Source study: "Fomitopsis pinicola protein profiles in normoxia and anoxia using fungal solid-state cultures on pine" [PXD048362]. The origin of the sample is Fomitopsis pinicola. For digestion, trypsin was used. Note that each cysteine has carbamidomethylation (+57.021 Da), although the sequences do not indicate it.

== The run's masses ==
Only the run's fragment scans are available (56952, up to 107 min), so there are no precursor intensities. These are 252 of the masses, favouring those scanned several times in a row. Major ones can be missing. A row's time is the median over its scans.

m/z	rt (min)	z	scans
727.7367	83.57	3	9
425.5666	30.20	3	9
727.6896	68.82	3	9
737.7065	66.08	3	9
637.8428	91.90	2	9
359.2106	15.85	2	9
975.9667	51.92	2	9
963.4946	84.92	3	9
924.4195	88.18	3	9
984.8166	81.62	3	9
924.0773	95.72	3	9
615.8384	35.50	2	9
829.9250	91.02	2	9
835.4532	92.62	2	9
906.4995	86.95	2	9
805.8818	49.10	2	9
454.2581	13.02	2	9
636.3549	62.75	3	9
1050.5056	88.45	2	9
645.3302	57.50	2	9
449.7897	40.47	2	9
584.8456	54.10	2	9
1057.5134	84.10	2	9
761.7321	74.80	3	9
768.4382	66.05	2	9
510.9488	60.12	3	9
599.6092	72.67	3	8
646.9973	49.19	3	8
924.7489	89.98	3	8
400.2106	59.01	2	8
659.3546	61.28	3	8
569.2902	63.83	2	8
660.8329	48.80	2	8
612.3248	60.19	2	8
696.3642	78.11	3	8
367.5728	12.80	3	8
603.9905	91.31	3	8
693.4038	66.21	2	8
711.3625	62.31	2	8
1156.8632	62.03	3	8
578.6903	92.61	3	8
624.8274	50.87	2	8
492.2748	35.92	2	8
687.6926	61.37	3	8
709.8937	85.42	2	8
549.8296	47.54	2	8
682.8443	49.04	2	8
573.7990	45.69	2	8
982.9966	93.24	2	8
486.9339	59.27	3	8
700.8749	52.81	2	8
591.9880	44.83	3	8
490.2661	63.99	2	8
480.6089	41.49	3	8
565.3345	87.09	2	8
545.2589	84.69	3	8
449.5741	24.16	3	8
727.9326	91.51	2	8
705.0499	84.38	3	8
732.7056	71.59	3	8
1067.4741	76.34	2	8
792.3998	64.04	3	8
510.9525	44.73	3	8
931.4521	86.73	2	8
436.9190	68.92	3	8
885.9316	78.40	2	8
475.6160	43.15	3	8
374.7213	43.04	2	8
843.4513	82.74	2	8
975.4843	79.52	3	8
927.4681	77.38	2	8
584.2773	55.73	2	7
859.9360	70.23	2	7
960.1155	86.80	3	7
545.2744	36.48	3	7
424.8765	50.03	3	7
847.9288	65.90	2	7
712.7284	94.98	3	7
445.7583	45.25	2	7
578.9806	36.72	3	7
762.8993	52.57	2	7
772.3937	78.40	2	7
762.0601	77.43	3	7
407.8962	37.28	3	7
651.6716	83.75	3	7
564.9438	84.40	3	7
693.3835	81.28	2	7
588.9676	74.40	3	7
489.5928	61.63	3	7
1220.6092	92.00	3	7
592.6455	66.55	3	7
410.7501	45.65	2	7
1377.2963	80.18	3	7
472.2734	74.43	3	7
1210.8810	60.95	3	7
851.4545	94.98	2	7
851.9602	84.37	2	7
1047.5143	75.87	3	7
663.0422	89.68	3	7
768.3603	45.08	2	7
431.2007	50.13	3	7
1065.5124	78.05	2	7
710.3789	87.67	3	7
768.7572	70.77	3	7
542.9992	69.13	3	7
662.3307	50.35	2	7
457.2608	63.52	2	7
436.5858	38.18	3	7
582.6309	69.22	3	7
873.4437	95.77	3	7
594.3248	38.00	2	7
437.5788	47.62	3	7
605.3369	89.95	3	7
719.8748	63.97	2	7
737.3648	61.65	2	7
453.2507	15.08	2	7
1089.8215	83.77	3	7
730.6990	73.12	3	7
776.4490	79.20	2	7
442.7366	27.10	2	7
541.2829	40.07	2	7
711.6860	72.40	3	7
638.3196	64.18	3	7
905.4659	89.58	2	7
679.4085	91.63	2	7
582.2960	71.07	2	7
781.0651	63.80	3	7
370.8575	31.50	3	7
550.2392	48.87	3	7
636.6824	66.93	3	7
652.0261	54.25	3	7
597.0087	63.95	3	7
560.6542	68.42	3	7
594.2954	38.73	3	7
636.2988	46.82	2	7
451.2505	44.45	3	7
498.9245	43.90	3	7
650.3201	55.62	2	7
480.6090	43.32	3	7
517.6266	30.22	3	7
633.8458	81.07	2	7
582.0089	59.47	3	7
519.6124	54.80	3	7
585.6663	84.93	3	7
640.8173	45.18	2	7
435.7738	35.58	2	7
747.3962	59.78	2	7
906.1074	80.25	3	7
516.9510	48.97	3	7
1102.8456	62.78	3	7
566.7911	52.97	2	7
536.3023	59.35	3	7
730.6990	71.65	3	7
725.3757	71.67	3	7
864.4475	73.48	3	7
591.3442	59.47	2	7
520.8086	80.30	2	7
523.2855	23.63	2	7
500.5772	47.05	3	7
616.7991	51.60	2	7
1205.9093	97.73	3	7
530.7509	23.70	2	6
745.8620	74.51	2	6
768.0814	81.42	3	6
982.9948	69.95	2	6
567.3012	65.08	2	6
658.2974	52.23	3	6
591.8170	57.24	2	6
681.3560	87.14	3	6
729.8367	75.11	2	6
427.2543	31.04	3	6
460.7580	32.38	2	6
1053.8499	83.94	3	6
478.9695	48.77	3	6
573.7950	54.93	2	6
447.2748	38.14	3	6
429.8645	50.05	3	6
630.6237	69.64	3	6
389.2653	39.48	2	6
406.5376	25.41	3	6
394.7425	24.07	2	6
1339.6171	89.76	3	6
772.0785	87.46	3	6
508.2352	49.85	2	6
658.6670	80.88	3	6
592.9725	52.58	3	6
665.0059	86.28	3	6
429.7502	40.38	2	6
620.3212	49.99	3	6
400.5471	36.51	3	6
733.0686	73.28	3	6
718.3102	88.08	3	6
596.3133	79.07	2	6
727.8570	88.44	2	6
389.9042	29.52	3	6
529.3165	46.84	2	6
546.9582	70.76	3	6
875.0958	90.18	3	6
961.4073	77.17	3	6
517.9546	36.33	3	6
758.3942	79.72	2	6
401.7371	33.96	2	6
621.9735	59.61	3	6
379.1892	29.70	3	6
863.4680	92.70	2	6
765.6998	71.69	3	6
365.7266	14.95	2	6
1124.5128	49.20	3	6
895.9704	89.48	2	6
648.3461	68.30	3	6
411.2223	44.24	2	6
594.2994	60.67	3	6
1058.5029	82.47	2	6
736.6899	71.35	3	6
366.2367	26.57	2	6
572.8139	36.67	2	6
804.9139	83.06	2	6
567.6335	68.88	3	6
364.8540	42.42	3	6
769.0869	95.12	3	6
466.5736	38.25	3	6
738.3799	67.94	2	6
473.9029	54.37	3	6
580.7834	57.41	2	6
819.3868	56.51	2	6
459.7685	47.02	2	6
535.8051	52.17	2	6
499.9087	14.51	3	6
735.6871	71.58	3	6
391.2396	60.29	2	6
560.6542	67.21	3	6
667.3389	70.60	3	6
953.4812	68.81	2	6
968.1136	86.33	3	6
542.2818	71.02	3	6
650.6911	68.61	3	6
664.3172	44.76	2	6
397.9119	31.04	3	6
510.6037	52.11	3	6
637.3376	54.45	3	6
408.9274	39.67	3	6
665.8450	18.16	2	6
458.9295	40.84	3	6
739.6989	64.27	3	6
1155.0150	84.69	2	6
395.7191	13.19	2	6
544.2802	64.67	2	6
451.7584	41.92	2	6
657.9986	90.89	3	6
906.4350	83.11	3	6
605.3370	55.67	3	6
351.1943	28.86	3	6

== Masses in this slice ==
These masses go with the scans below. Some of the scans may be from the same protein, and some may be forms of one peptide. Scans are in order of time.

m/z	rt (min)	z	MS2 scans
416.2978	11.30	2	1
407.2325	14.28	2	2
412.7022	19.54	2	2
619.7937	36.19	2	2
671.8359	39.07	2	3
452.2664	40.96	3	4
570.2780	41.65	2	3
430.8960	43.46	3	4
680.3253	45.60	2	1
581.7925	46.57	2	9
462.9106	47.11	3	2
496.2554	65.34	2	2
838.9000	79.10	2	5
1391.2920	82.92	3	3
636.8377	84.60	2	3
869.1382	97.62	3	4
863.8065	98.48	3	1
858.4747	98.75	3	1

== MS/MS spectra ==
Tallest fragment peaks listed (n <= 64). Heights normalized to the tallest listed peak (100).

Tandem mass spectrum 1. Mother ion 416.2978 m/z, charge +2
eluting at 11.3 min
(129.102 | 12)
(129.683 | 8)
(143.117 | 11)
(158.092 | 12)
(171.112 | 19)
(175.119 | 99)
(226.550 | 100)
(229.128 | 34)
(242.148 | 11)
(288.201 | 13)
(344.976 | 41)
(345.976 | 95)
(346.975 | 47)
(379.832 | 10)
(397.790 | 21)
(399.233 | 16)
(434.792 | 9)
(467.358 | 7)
Fragment ions: no assignments
Suggested sequence: no reliable match

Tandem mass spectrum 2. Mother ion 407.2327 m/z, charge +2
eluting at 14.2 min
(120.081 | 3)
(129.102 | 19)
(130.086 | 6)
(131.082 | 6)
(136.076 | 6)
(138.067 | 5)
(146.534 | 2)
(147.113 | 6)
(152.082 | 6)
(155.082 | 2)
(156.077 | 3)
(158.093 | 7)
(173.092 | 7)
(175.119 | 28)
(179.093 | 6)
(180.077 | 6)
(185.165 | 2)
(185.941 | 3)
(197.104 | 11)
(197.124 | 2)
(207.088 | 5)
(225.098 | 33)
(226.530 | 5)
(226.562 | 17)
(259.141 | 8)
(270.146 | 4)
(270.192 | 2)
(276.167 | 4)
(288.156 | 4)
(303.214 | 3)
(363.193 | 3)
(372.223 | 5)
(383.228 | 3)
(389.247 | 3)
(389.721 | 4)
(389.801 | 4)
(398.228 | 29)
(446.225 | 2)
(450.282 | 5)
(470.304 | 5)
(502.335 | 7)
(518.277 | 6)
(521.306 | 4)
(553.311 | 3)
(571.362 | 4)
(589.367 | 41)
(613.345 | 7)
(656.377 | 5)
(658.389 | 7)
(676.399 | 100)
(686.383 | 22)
Fragment ions: 175.119: y1 +R | 276.167: y2 +T | 389.247: y3 +L | 502.335: y4 +L | 589.367: y5 +S | 676.399: y6 +S | 225.098: b2 +HS | 158.093: y1-NH3 | 259.141: y2-NH3 | 372.223: y3-NH3 | 571.362: y5-H2O | 658.389: y6-H2O | 207.088: b2-H2O | 197.104: a2 | 398.228: parent-H2O 2+ | 270.146: internal-SSL-H2O | 288.156: internal-SSL
Suggested sequence: HSSLLTR
Assignment confidence: 99%

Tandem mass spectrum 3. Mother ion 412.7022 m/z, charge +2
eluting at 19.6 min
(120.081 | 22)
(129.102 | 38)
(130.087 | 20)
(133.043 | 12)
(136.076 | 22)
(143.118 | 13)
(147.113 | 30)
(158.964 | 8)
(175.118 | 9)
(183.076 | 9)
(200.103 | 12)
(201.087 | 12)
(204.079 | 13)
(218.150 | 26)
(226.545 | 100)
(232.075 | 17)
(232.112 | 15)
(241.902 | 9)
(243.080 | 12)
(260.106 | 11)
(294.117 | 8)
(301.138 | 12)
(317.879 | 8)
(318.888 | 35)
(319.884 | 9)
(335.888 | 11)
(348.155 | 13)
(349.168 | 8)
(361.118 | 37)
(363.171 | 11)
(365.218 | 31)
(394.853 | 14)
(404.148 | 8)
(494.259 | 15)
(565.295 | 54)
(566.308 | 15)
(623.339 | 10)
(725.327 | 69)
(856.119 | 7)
Fragment ions: 147.113: y1 +K | 218.150: y2 +A | 365.218: y3 +F | 494.259: y4 +E | 565.295: y5 +A | 725.327: y6 +C | 363.171: y6 2+ | 260.106: b2 +VC | 129.102: y1-H2O | 130.087: y1-NH3 | 232.112: a2 | 348.155: internal-AEF | 361.118: internal-CAE | 120.081: Imm-F | 133.043: Imm-C(cam)
Suggested sequence: VCAEFAK
Assignment confidence: 99%

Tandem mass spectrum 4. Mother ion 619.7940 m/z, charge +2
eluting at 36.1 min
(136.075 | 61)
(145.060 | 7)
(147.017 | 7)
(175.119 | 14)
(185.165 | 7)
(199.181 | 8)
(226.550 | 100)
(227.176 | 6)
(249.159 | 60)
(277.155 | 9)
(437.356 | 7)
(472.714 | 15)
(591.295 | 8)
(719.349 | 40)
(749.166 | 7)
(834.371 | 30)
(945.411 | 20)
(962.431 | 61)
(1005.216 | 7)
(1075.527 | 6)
Fragment ions: 175.119: y1 +R | 591.295: y4 +TWE | 719.349: y6 +GA | 834.371: y7 +D | 962.431: y8 +Q | 1075.527: y9 +I | 277.155: b2 +YI | 945.411: y8-NH3 | 472.714: y8-H2O 2+ | 249.159: a2 | 136.075: Imm-Y
Suggested sequence: YIQDGATWER
Assignment confidence: 99%

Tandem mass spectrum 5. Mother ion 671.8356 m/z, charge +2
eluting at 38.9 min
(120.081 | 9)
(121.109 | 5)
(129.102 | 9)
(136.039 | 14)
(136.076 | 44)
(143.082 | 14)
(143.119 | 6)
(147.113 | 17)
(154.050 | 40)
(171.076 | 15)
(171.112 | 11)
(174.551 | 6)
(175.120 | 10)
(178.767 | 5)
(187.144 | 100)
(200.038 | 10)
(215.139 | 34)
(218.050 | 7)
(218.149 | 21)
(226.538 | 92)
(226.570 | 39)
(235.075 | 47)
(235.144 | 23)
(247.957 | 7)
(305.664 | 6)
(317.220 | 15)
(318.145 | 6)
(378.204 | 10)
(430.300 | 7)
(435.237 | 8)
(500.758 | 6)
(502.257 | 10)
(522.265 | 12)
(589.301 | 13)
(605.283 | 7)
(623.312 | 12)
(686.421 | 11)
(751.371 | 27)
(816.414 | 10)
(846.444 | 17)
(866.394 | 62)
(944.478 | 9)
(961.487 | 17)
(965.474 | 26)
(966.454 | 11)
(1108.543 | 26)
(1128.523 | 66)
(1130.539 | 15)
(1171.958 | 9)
Fragment ions: 175.120: y1 +R | 435.237: y3 +PY | 522.265: y4 +S | 623.312: y5 +T | 751.371: y6 +Q | 866.394: y7 +D | 965.474: y8 +V | 1128.523: y9 +Y | 215.139: b2 +TI | 378.204: b3 +Y | 187.144: a2 | 136.076: Imm-Y
Suggested sequence: TIYVDQTSPYR
Assignment confidence: 99%
Another precursor seems to contribute: SM[+15.9949]FDCGAQIVAK/2 at m/z 671.81, with 147.113: y1 | 218.149: y2 | 235.075: b2 | 317.220: y3 | 430.300: y4 | 686.421: y7 | 846.444: y8 | 1108.543: y10

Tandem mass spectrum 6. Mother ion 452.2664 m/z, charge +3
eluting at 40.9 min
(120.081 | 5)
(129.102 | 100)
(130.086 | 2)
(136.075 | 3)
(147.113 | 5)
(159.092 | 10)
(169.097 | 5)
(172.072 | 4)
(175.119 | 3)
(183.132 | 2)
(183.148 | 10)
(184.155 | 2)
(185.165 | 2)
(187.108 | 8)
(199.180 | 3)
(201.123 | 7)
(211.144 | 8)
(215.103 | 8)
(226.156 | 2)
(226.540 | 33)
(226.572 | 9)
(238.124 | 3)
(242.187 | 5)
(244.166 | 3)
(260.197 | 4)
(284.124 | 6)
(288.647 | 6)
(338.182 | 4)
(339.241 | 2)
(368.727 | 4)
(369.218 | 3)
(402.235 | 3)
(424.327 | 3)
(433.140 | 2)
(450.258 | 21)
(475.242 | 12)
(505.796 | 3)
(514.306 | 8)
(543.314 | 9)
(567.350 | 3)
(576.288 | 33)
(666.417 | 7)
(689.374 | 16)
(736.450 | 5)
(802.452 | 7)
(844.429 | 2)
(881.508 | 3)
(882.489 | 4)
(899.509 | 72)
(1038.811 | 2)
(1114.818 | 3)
Fragment ions: 338.182: y2 +RY | 475.242: y3 +H | 238.124: y3 2+ | 576.288: y4 +T | 288.647: y4 2+ | 689.374: y5 +I | 802.452: y6 +L | 899.509: y7 +P | 450.258: y7 2+ | 514.306: y8 2+ +K | 215.103: b2 +VD | 666.417: b6 | 882.489: y7-NH3 | 505.796: y8-NH3 2+ | 187.108: a2 | 183.148: internal-PL-CO | 211.144: internal-PL | 226.156: internal-KP | 242.187: internal-LK | 339.241: internal-LKP | 136.075: Imm-Y
Suggested sequence: VDLKPLITHRY
Assignment confidence: 99%

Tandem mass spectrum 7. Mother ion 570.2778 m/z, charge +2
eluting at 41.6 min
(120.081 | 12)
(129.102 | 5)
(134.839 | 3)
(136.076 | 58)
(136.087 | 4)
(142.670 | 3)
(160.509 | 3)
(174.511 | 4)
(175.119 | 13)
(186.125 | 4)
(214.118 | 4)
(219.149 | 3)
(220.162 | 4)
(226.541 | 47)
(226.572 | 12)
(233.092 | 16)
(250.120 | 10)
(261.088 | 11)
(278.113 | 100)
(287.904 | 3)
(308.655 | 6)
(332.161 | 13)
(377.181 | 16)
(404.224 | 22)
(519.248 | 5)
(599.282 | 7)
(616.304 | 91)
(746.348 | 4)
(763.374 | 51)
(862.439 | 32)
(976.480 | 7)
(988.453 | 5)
Fragment ions: 175.119: y1 +R | 404.224: y3 +QT | 519.248: y4 +D | 616.304: y5 +P | 308.655: y5 2+ | 763.374: y6 +F | 862.439: y7 +V | 976.480: y8 +N | 278.113: b2 +YN | 377.181: b3 +V | 599.282: y5-NH3 | 746.348: y6-NH3 | 261.088: b2-NH3 | 250.120: a2 | 186.125: internal-NV-CO | 214.118: internal-NV | 120.081: Imm-F | 136.076: Imm-Y
Suggested sequence: YNVFPDQTR
Assignment confidence: 99%

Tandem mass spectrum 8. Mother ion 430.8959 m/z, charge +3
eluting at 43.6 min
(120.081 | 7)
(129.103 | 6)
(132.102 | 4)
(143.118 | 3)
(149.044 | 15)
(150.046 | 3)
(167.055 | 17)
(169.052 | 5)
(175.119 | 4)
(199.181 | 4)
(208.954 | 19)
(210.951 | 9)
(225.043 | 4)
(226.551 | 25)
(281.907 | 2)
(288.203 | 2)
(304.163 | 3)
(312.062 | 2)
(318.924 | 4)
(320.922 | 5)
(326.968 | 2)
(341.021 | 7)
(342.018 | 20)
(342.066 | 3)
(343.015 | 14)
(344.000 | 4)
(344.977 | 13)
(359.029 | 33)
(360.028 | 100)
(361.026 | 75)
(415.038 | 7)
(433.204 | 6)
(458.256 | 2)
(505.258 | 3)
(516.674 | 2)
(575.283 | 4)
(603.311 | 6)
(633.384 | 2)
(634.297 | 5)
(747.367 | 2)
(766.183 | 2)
Fragment ions: 175.119: y1 +R | 304.163: y2 +E | 433.204: y3 +E | 603.311: y5 +GI | 575.283: b5
Suggested sequence: KLM[+15.9949]ADLGIEER
Assignment confidence: 90%

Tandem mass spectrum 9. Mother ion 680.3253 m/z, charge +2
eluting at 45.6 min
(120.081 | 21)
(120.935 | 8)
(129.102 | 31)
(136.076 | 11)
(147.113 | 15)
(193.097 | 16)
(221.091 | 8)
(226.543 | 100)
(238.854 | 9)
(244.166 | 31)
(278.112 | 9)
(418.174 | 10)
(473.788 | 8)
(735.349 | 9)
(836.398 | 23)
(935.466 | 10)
Fragment ions: 147.113: y1 +K | 735.349: y7 | 836.398: y8 +T | 935.466: y9 +V | 221.091: b2 +GY | 278.112: b3 +G | 129.102: y1-H2O | 193.097: a2 | 120.081: Imm-F | 136.076: Imm-Y
Suggested sequence: GYGFVTDSASVEK
Assignment confidence: 99%

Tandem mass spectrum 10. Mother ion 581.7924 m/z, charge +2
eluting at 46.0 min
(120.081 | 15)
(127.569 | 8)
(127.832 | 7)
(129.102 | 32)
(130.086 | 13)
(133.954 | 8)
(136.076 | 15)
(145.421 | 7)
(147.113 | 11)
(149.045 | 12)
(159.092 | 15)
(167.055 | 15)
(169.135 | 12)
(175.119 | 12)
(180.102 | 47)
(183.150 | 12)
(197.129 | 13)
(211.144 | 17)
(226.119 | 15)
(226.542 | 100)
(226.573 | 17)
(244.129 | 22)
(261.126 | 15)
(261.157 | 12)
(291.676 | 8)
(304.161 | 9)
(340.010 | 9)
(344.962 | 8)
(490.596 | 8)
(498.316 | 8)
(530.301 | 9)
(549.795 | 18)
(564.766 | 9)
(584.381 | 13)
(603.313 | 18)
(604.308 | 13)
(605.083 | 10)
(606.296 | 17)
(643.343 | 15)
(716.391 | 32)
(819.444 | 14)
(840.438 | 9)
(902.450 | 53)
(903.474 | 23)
Compared with scan 8, this peptide measures about 128.10 Da lighter. Shared peaks include scan 8's y1, y2 and y5.
Fragment ions: 175.119: y1 +R | 304.161: y2 +E | 603.313: y5 +GIE | 716.391: y6 +L | 902.450: y8 +AD | 261.126: b2 +LM[+15.9949] | 197.129: b2-CH4SO | 549.795: parent-CH4SO 2+
Suggested sequence: LM[+15.9949]ADLGIEER
Assignment confidence: 99%

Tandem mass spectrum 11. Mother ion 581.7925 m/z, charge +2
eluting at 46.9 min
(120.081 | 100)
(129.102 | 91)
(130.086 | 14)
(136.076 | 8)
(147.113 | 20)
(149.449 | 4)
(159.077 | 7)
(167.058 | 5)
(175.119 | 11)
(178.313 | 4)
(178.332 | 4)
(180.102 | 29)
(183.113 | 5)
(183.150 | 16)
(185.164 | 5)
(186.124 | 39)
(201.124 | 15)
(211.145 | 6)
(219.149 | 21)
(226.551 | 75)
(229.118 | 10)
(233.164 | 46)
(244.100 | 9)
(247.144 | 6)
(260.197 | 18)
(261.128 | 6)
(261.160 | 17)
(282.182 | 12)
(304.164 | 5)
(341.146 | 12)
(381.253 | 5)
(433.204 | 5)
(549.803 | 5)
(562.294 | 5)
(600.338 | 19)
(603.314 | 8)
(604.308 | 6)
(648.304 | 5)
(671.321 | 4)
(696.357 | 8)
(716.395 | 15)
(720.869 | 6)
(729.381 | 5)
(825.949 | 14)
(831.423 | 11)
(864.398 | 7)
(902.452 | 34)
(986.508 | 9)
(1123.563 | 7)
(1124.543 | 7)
The same precursor as scan 10. Shared peaks include that scan's b2, y1, y2, y5, y6 and y8.
Fragment ions: 175.119: y1 +R | 304.164: y2 +E | 433.204: y3 +E | 603.314: y5 +GI | 716.395: y6 +L | 831.423: y7 +D | 902.452: y8 +A | 261.128: b2 +LM[+15.9949]
Suggested sequence: LM[+15.9949]ADLGIEER
Assignment confidence: 90%

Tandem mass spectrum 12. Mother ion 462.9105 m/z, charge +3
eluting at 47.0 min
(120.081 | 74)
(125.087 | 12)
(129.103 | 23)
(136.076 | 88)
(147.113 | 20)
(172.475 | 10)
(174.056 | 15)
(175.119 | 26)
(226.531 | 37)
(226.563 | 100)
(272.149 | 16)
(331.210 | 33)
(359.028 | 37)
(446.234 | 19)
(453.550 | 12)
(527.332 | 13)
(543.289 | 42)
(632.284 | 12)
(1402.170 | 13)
Fragment ions: 175.119: y1 +R | 331.210: y3 +GV | 446.234: y4 +D | 543.289: y5 +P | 272.149: y5 2+ | 632.284: b5 | 120.081: Imm-F | 136.076: Imm-Y
Suggested sequence: FPSHYLVPDGVR
Assignment confidence: 90%

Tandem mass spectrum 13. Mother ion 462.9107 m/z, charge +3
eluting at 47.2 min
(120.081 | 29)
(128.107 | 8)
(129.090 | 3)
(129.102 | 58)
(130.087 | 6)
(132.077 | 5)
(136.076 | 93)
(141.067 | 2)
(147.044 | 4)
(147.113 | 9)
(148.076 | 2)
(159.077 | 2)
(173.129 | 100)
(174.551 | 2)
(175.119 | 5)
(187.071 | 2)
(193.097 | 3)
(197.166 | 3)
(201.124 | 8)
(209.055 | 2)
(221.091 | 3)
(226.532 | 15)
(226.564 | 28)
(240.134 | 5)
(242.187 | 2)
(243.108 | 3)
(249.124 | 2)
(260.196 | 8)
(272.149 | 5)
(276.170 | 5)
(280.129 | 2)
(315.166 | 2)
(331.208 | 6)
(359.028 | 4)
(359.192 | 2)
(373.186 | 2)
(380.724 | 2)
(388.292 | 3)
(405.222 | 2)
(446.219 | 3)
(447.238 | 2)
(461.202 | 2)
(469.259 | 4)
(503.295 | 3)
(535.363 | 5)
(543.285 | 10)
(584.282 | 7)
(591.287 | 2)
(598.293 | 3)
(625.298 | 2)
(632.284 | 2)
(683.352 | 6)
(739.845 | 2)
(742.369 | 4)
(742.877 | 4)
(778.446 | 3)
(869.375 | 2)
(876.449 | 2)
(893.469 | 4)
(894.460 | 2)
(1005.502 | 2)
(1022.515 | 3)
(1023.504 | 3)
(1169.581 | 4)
The same precursor as scan 12 and at about the same time. Shared peaks include that scan's b5, y1, y3, y5 and y5 2+.
Fragment ions: 175.119: y1 +R | 331.208: y3 +GV | 543.285: y5 +PD | 272.149: y5 2+ | 632.284: b5 | 373.186: b6 2+ +L | 120.081: Imm-F | 136.076: Imm-Y
Suggested sequence: FPSHYLVPDGVR
Assignment confidence: 90%

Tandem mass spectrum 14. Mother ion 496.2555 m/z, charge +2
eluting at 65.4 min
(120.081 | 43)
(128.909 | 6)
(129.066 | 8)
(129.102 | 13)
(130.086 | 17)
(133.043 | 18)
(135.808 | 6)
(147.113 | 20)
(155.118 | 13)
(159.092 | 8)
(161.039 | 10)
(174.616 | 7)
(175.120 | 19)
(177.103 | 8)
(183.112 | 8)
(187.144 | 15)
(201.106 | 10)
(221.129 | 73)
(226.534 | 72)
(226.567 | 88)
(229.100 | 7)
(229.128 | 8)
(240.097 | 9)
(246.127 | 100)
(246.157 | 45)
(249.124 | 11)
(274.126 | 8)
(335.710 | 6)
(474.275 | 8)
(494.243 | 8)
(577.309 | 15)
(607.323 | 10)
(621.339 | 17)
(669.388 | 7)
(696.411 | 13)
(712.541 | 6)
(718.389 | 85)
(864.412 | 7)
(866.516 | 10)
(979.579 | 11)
Fragment ions: 175.120: y1 +R | 246.157: y2 +A | 474.275: y4 +LD | 621.339: y5 +F | 718.389: y6 +P | 274.126: b2 +CL | 229.128: y2-NH3 | 133.043: a1 | 246.127: a2 | 120.081: Imm-F
Suggested sequence: CLPFLDAR
Assignment confidence: 99%

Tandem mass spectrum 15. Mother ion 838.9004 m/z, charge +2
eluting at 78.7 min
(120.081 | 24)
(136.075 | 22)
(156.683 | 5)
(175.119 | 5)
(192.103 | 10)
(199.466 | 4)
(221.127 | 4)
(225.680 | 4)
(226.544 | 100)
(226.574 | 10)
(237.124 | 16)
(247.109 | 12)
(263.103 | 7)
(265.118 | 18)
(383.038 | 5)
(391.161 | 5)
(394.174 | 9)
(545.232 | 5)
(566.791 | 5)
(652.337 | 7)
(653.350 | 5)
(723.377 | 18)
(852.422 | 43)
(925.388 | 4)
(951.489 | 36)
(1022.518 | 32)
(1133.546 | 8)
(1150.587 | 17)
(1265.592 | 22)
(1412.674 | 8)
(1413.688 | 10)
Fragment ions: 175.119: y1 +R | 652.337: y5 | 723.377: y6 +A | 852.422: y7 +E | 951.489: y8 +V | 1022.518: y9 +A | 1150.587: y10 +Q | 1265.592: y11 +D | 1412.674: y12 +F | 265.118: b2 +YT | 1133.546: y10-NH3 | 566.791: y10-H2O 2+ | 247.109: b2-H2O | 394.174: b3-H2O | 237.124: a2 | 263.103: internal-FD | 391.161: internal-FDQ | 120.081: Imm-F | 136.075: Imm-Y | 1413.688: y12 isotope
Suggested sequence: YTFDQAVEAFQTTR
Assignment confidence: 99%

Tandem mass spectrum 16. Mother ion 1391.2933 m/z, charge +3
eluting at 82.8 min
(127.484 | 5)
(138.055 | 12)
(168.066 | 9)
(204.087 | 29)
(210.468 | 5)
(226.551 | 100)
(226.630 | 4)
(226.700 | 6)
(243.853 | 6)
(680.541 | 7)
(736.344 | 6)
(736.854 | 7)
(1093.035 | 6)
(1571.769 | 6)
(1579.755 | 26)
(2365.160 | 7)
Fragment ions: no assignments
Suggested sequence: not identified

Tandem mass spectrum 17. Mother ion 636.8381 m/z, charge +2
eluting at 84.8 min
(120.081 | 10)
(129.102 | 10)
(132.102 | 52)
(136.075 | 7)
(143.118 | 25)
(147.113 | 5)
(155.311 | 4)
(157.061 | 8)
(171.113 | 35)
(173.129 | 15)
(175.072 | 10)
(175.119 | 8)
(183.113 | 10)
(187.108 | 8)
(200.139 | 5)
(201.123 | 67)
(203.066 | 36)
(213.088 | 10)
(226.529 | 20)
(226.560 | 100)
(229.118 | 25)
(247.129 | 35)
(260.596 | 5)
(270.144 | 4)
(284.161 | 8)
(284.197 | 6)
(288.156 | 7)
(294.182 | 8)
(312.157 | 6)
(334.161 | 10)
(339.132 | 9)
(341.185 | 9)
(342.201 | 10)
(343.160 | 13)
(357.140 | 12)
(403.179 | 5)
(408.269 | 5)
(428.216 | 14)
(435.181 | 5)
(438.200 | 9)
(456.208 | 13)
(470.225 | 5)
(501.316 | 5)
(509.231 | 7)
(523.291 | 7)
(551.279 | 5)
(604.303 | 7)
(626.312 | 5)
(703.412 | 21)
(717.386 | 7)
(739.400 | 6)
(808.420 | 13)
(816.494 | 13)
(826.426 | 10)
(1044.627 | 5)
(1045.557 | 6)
Fragment ions: 132.102: y1 +I | 247.129: y2 +D | 334.161: y3 +S | 171.113: b2 +AV | 284.197: b3 +I | 739.400: b8 | 826.426: b9 +S | 229.118: y2-H2O | 808.420: b9-H2O | 143.118: a2 | 270.144: internal-SIS-H2O | 288.156: internal-SIS | 312.157: internal-PDV | 357.140: internal-SGPD | 403.179: internal-SISD
Suggested sequence: AVISGPDVSISDI
Assignment confidence: 99%

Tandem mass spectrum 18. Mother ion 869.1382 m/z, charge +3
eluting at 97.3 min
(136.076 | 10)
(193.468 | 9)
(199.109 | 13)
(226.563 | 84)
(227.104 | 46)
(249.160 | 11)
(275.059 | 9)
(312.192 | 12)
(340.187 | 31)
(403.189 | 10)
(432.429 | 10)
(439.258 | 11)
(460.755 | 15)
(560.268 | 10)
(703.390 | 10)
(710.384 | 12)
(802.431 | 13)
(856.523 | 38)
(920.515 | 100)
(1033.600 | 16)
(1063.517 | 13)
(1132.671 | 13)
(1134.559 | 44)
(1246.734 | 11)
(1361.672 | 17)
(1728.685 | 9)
Fragment ions: 710.384: y6 | 920.515: y8 +PI | 460.755: y8 2+ | 1033.600: y9 +L | 1132.671: y10 +V | 703.390: b7 | 802.431: b8 +V | 1063.517: b11 +GM[+15.9949]G | 1134.559: b12 +A | 199.109: internal-PE-CO | 227.104: internal-PE | 312.192: internal-PIT | 340.187: internal-PEI | 439.258: internal-PEIV
Suggested sequence: IGGTFVQVGM[+15.9949]GAPEIVLPITTM[+15.9949]LTK
Assignment confidence: 90%

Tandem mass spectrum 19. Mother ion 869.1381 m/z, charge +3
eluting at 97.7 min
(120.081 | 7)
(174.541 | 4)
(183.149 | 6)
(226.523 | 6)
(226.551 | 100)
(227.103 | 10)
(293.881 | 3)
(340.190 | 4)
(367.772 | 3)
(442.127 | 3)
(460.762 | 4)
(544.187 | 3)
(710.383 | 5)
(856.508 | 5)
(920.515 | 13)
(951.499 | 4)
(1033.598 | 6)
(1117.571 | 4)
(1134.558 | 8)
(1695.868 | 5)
The same precursor as scan 18 and at about the same time. Recurring here: that scan's b12, y6, y8, y8 2+ and y9.
Fragment ions: 710.383: y6 | 920.515: y8 +PI | 460.762: y8 2+ | 1033.598: y9 +L | 1134.558: b12 | 340.190: internal-PEI | 120.081: Imm-F
Suggested sequence: IGGTFVQVGM[+15.9949]GAPEIVLPITTM[+15.9949]LTK
Assignment confidence: 60%

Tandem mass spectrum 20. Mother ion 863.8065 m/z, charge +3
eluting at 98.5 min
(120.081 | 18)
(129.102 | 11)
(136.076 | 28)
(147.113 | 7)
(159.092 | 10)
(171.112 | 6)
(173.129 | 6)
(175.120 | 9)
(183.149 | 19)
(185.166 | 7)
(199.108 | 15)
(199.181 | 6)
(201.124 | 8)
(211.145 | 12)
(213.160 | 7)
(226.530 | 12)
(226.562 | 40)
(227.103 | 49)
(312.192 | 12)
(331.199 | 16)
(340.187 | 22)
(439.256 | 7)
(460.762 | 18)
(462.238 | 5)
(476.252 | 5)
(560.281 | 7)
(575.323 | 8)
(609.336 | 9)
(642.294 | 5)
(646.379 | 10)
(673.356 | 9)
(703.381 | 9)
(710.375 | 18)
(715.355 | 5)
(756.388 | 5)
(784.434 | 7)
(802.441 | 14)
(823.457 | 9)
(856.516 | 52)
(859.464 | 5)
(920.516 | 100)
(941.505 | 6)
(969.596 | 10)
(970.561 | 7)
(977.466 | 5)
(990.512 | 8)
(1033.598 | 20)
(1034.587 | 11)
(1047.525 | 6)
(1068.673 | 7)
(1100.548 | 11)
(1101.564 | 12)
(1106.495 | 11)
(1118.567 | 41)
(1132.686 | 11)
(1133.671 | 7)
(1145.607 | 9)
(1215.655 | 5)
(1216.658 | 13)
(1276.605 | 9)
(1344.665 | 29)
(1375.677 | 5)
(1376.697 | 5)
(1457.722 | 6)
Relative to scan 18, this peptide measures about 16.00 Da lighter. Recurring here: scan 18's b7, b8, y6, y8, y8 2+, y9 and y10. Moved by the same mass: that scan's b11 to 1047.525, b12 to 1118.567.
Fragment ions: 147.113: y1 +K | 609.336: y5 | 710.375: y6 +T | 823.457: y7 +I | 920.516: y8 +P | 460.762: y8 2+ | 1033.598: y9 +L | 1132.686: y10 +V | 171.112: b2 +IG | 476.252: b5 +GTF | 575.323: b6 +V | 703.381: b7 +Q | 802.441: b8 +V | 859.464: b9 +G | 990.512: b10 +M | 1047.525: b11 +G | 1118.567: b12 +A | 1344.665: b14 +PE | 129.102: y1-H2O | 646.379: y6-CH4SO | 856.516: y8-CH4SO | 969.596: y9-CH4SO | 1068.673: y10-CH4SO | 784.434: b8-H2O | 1100.548: b12-H2O | 183.149: internal-LP-CO | 185.166: internal-IV-CO | 199.108: internal-PE-CO | 211.145: internal-LP | 213.160: internal-IV | 227.103: internal-PE | 312.192: internal-PIT | 340.187: internal-PEI | 439.256: internal-PEIV | 673.356: internal-PITTM[+15.9949]L | 120.081: Imm-F
Suggested sequence: IGGTFVQVGMGAPEIVLPITTM[+15.9949]LTK
Assignment confidence: 99%

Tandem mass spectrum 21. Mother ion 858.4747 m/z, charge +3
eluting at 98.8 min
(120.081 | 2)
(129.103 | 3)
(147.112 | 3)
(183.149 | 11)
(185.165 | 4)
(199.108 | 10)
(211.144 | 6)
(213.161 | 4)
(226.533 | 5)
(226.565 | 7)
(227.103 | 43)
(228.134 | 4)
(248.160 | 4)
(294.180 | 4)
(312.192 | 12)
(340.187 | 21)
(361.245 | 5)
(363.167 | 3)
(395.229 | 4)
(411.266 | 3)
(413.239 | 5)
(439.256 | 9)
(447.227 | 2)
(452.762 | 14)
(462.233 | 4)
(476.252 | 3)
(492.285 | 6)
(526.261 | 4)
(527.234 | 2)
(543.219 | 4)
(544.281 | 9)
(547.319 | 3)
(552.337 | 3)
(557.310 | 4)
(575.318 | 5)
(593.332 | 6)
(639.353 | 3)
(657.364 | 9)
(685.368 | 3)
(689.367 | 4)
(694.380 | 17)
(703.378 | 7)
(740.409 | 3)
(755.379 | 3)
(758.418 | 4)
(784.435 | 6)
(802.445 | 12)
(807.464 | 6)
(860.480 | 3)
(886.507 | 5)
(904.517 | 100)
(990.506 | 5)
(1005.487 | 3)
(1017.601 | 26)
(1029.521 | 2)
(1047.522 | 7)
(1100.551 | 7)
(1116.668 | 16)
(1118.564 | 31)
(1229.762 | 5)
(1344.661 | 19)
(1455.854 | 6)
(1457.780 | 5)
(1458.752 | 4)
Compared with scan 20, the neutral mass is about 16.00 Da lighter. The peaks in common include scan 20's b6, b7, b8, b10, b11, b12, b14 and y1. Moved by the same mass, divided by the ion's charge: scan 20's y5 to 593.332, y6 to 694.380, y7 to 807.464, y8 to 904.517, y8 2+ to 452.762.
Fragment ions: 147.112: y1 +K | 248.160: y2 +T | 361.245: y3 +L | 492.285: y4 +M | 593.332: y5 +T | 694.380: y6 +T | 807.464: y7 +I | 904.517: y8 +P | 452.762: y8 2+ | 1017.601: y9 +L | 1116.668: y10 +V | 1229.762: y11 +I | 1455.854: y13 +PE | 228.134: b3 +IGG | 476.252: b5 +TF | 575.318: b6 +V | 703.378: b7 +Q | 802.445: b8 +V | 990.506: b10 +GM | 1047.522: b11 +G | 1118.564: b12 +A | 1344.661: b14 +PE | 129.103: y1-H2O | 395.229: y7-H2O 2+ | 886.507: y8-H2O | 557.310: b6-H2O | 685.368: b7-H2O | 784.435: b8-H2O | 1029.521: b11-H2O | 1100.551: b12-H2O | 183.149: internal-LP-CO | 185.165: internal-IV-CO | 199.108: internal-PE-CO | 211.144: internal-LP | 213.161: internal-IV | 227.103: internal-PE | 294.180: internal-PIT-H2O | 312.192: internal-PIT | 340.187: internal-PEI | 363.167: internal-GGTF | 413.239: internal-PITT | 439.256: internal-PEIV | 447.227: internal-ITTM | 544.281: internal-PITTM | 552.337: internal-PEIVL | 657.364: internal-PITTML | 120.081: Imm-F
Suggested sequence: IGGTFVQVGMGAPEIVLPITTMLTK
Assignment confidence: 99%

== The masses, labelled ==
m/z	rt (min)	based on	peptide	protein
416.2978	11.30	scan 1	unknown	-
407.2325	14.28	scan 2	HSSLLTR	Mannosyltransferase (S8EAA4)
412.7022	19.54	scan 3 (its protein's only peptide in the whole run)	VCAEFAK	tripeptidyl-peptidase II (S8E120) (rests on one peptide)
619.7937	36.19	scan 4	YIQDGATWER	Mannosyltransferase (S8EAA4)
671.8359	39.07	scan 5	TIYVDQTSPYR	Mannosyltransferase (S8EAA4)
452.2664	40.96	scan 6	VDLKPLITHRY	Enoyl reductase (ER) domain-containing protein (S8FR83)
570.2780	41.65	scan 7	YNVFPDQTR	Mannosyltransferase (S8EAA4)
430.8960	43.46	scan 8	KLM[+15.9949]ADLGIEER	Enoyl reductase (ER) domain-containing protein (S8FR83)
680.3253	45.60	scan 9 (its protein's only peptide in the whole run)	GYGFVTDSASVEK	Isochorismatase-like domain-containing protein (S8FJM0) (rests on one peptide)
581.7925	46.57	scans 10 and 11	LM[+15.9949]ADLGIEER	Enoyl reductase (ER) domain-containing protein (S8FR83)
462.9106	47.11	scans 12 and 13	FPSHYLVPDGVR	Mannosyltransferase (S8EAA4)
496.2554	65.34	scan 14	CLPFLDAR	Mannosyltransferase (S8EAA4)
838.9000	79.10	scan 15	YTFDQAVEAFQTTR	Enoyl reductase (ER) domain-containing protein (S8FR83)
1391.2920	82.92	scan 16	unknown	-
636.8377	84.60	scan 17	AVISGPDVSISDI	Enoyl reductase (ER) domain-containing protein (S8FR83)
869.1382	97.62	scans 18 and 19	IGGTFVQVGM[+15.9949]GAPEIVLPITTM[+15.9949]LTK	Enoyl reductase (ER) domain-containing protein (S8FR83)
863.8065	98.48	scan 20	IGGTFVQVGMGAPEIVLPITTM[+15.9949]LTK	Enoyl reductase (ER) domain-containing protein (S8FR83)
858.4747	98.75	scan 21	IGGTFVQVGMGAPEIVLPITTMLTK	Enoyl reductase (ER) domain-containing protein (S8FR83)

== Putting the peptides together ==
- Scans 2, 4, 5, 7, 12, 13 and 14: 6 peptides of Mannosyltransferase (FOMPIDRAFT_143114, S8EAA4, Fomitopsis schrenkii). These scans cover residues 299-307, 357-367, 529-540, 617-626 and 629-643 of its 683 residues.
- Scans 6, 8, 10, 11, 15, 17, 18, 20 and 21: 6 peptides of Enoyl reductase (ER) domain-containing protein (FOMPIDRAFT_1022297, S8FR83, Fomitopsis schrenkii). These scans cover residues 239-249, 276-300, 327-350 and 363-375 of its 375 residues. Scan 19 may belong here too.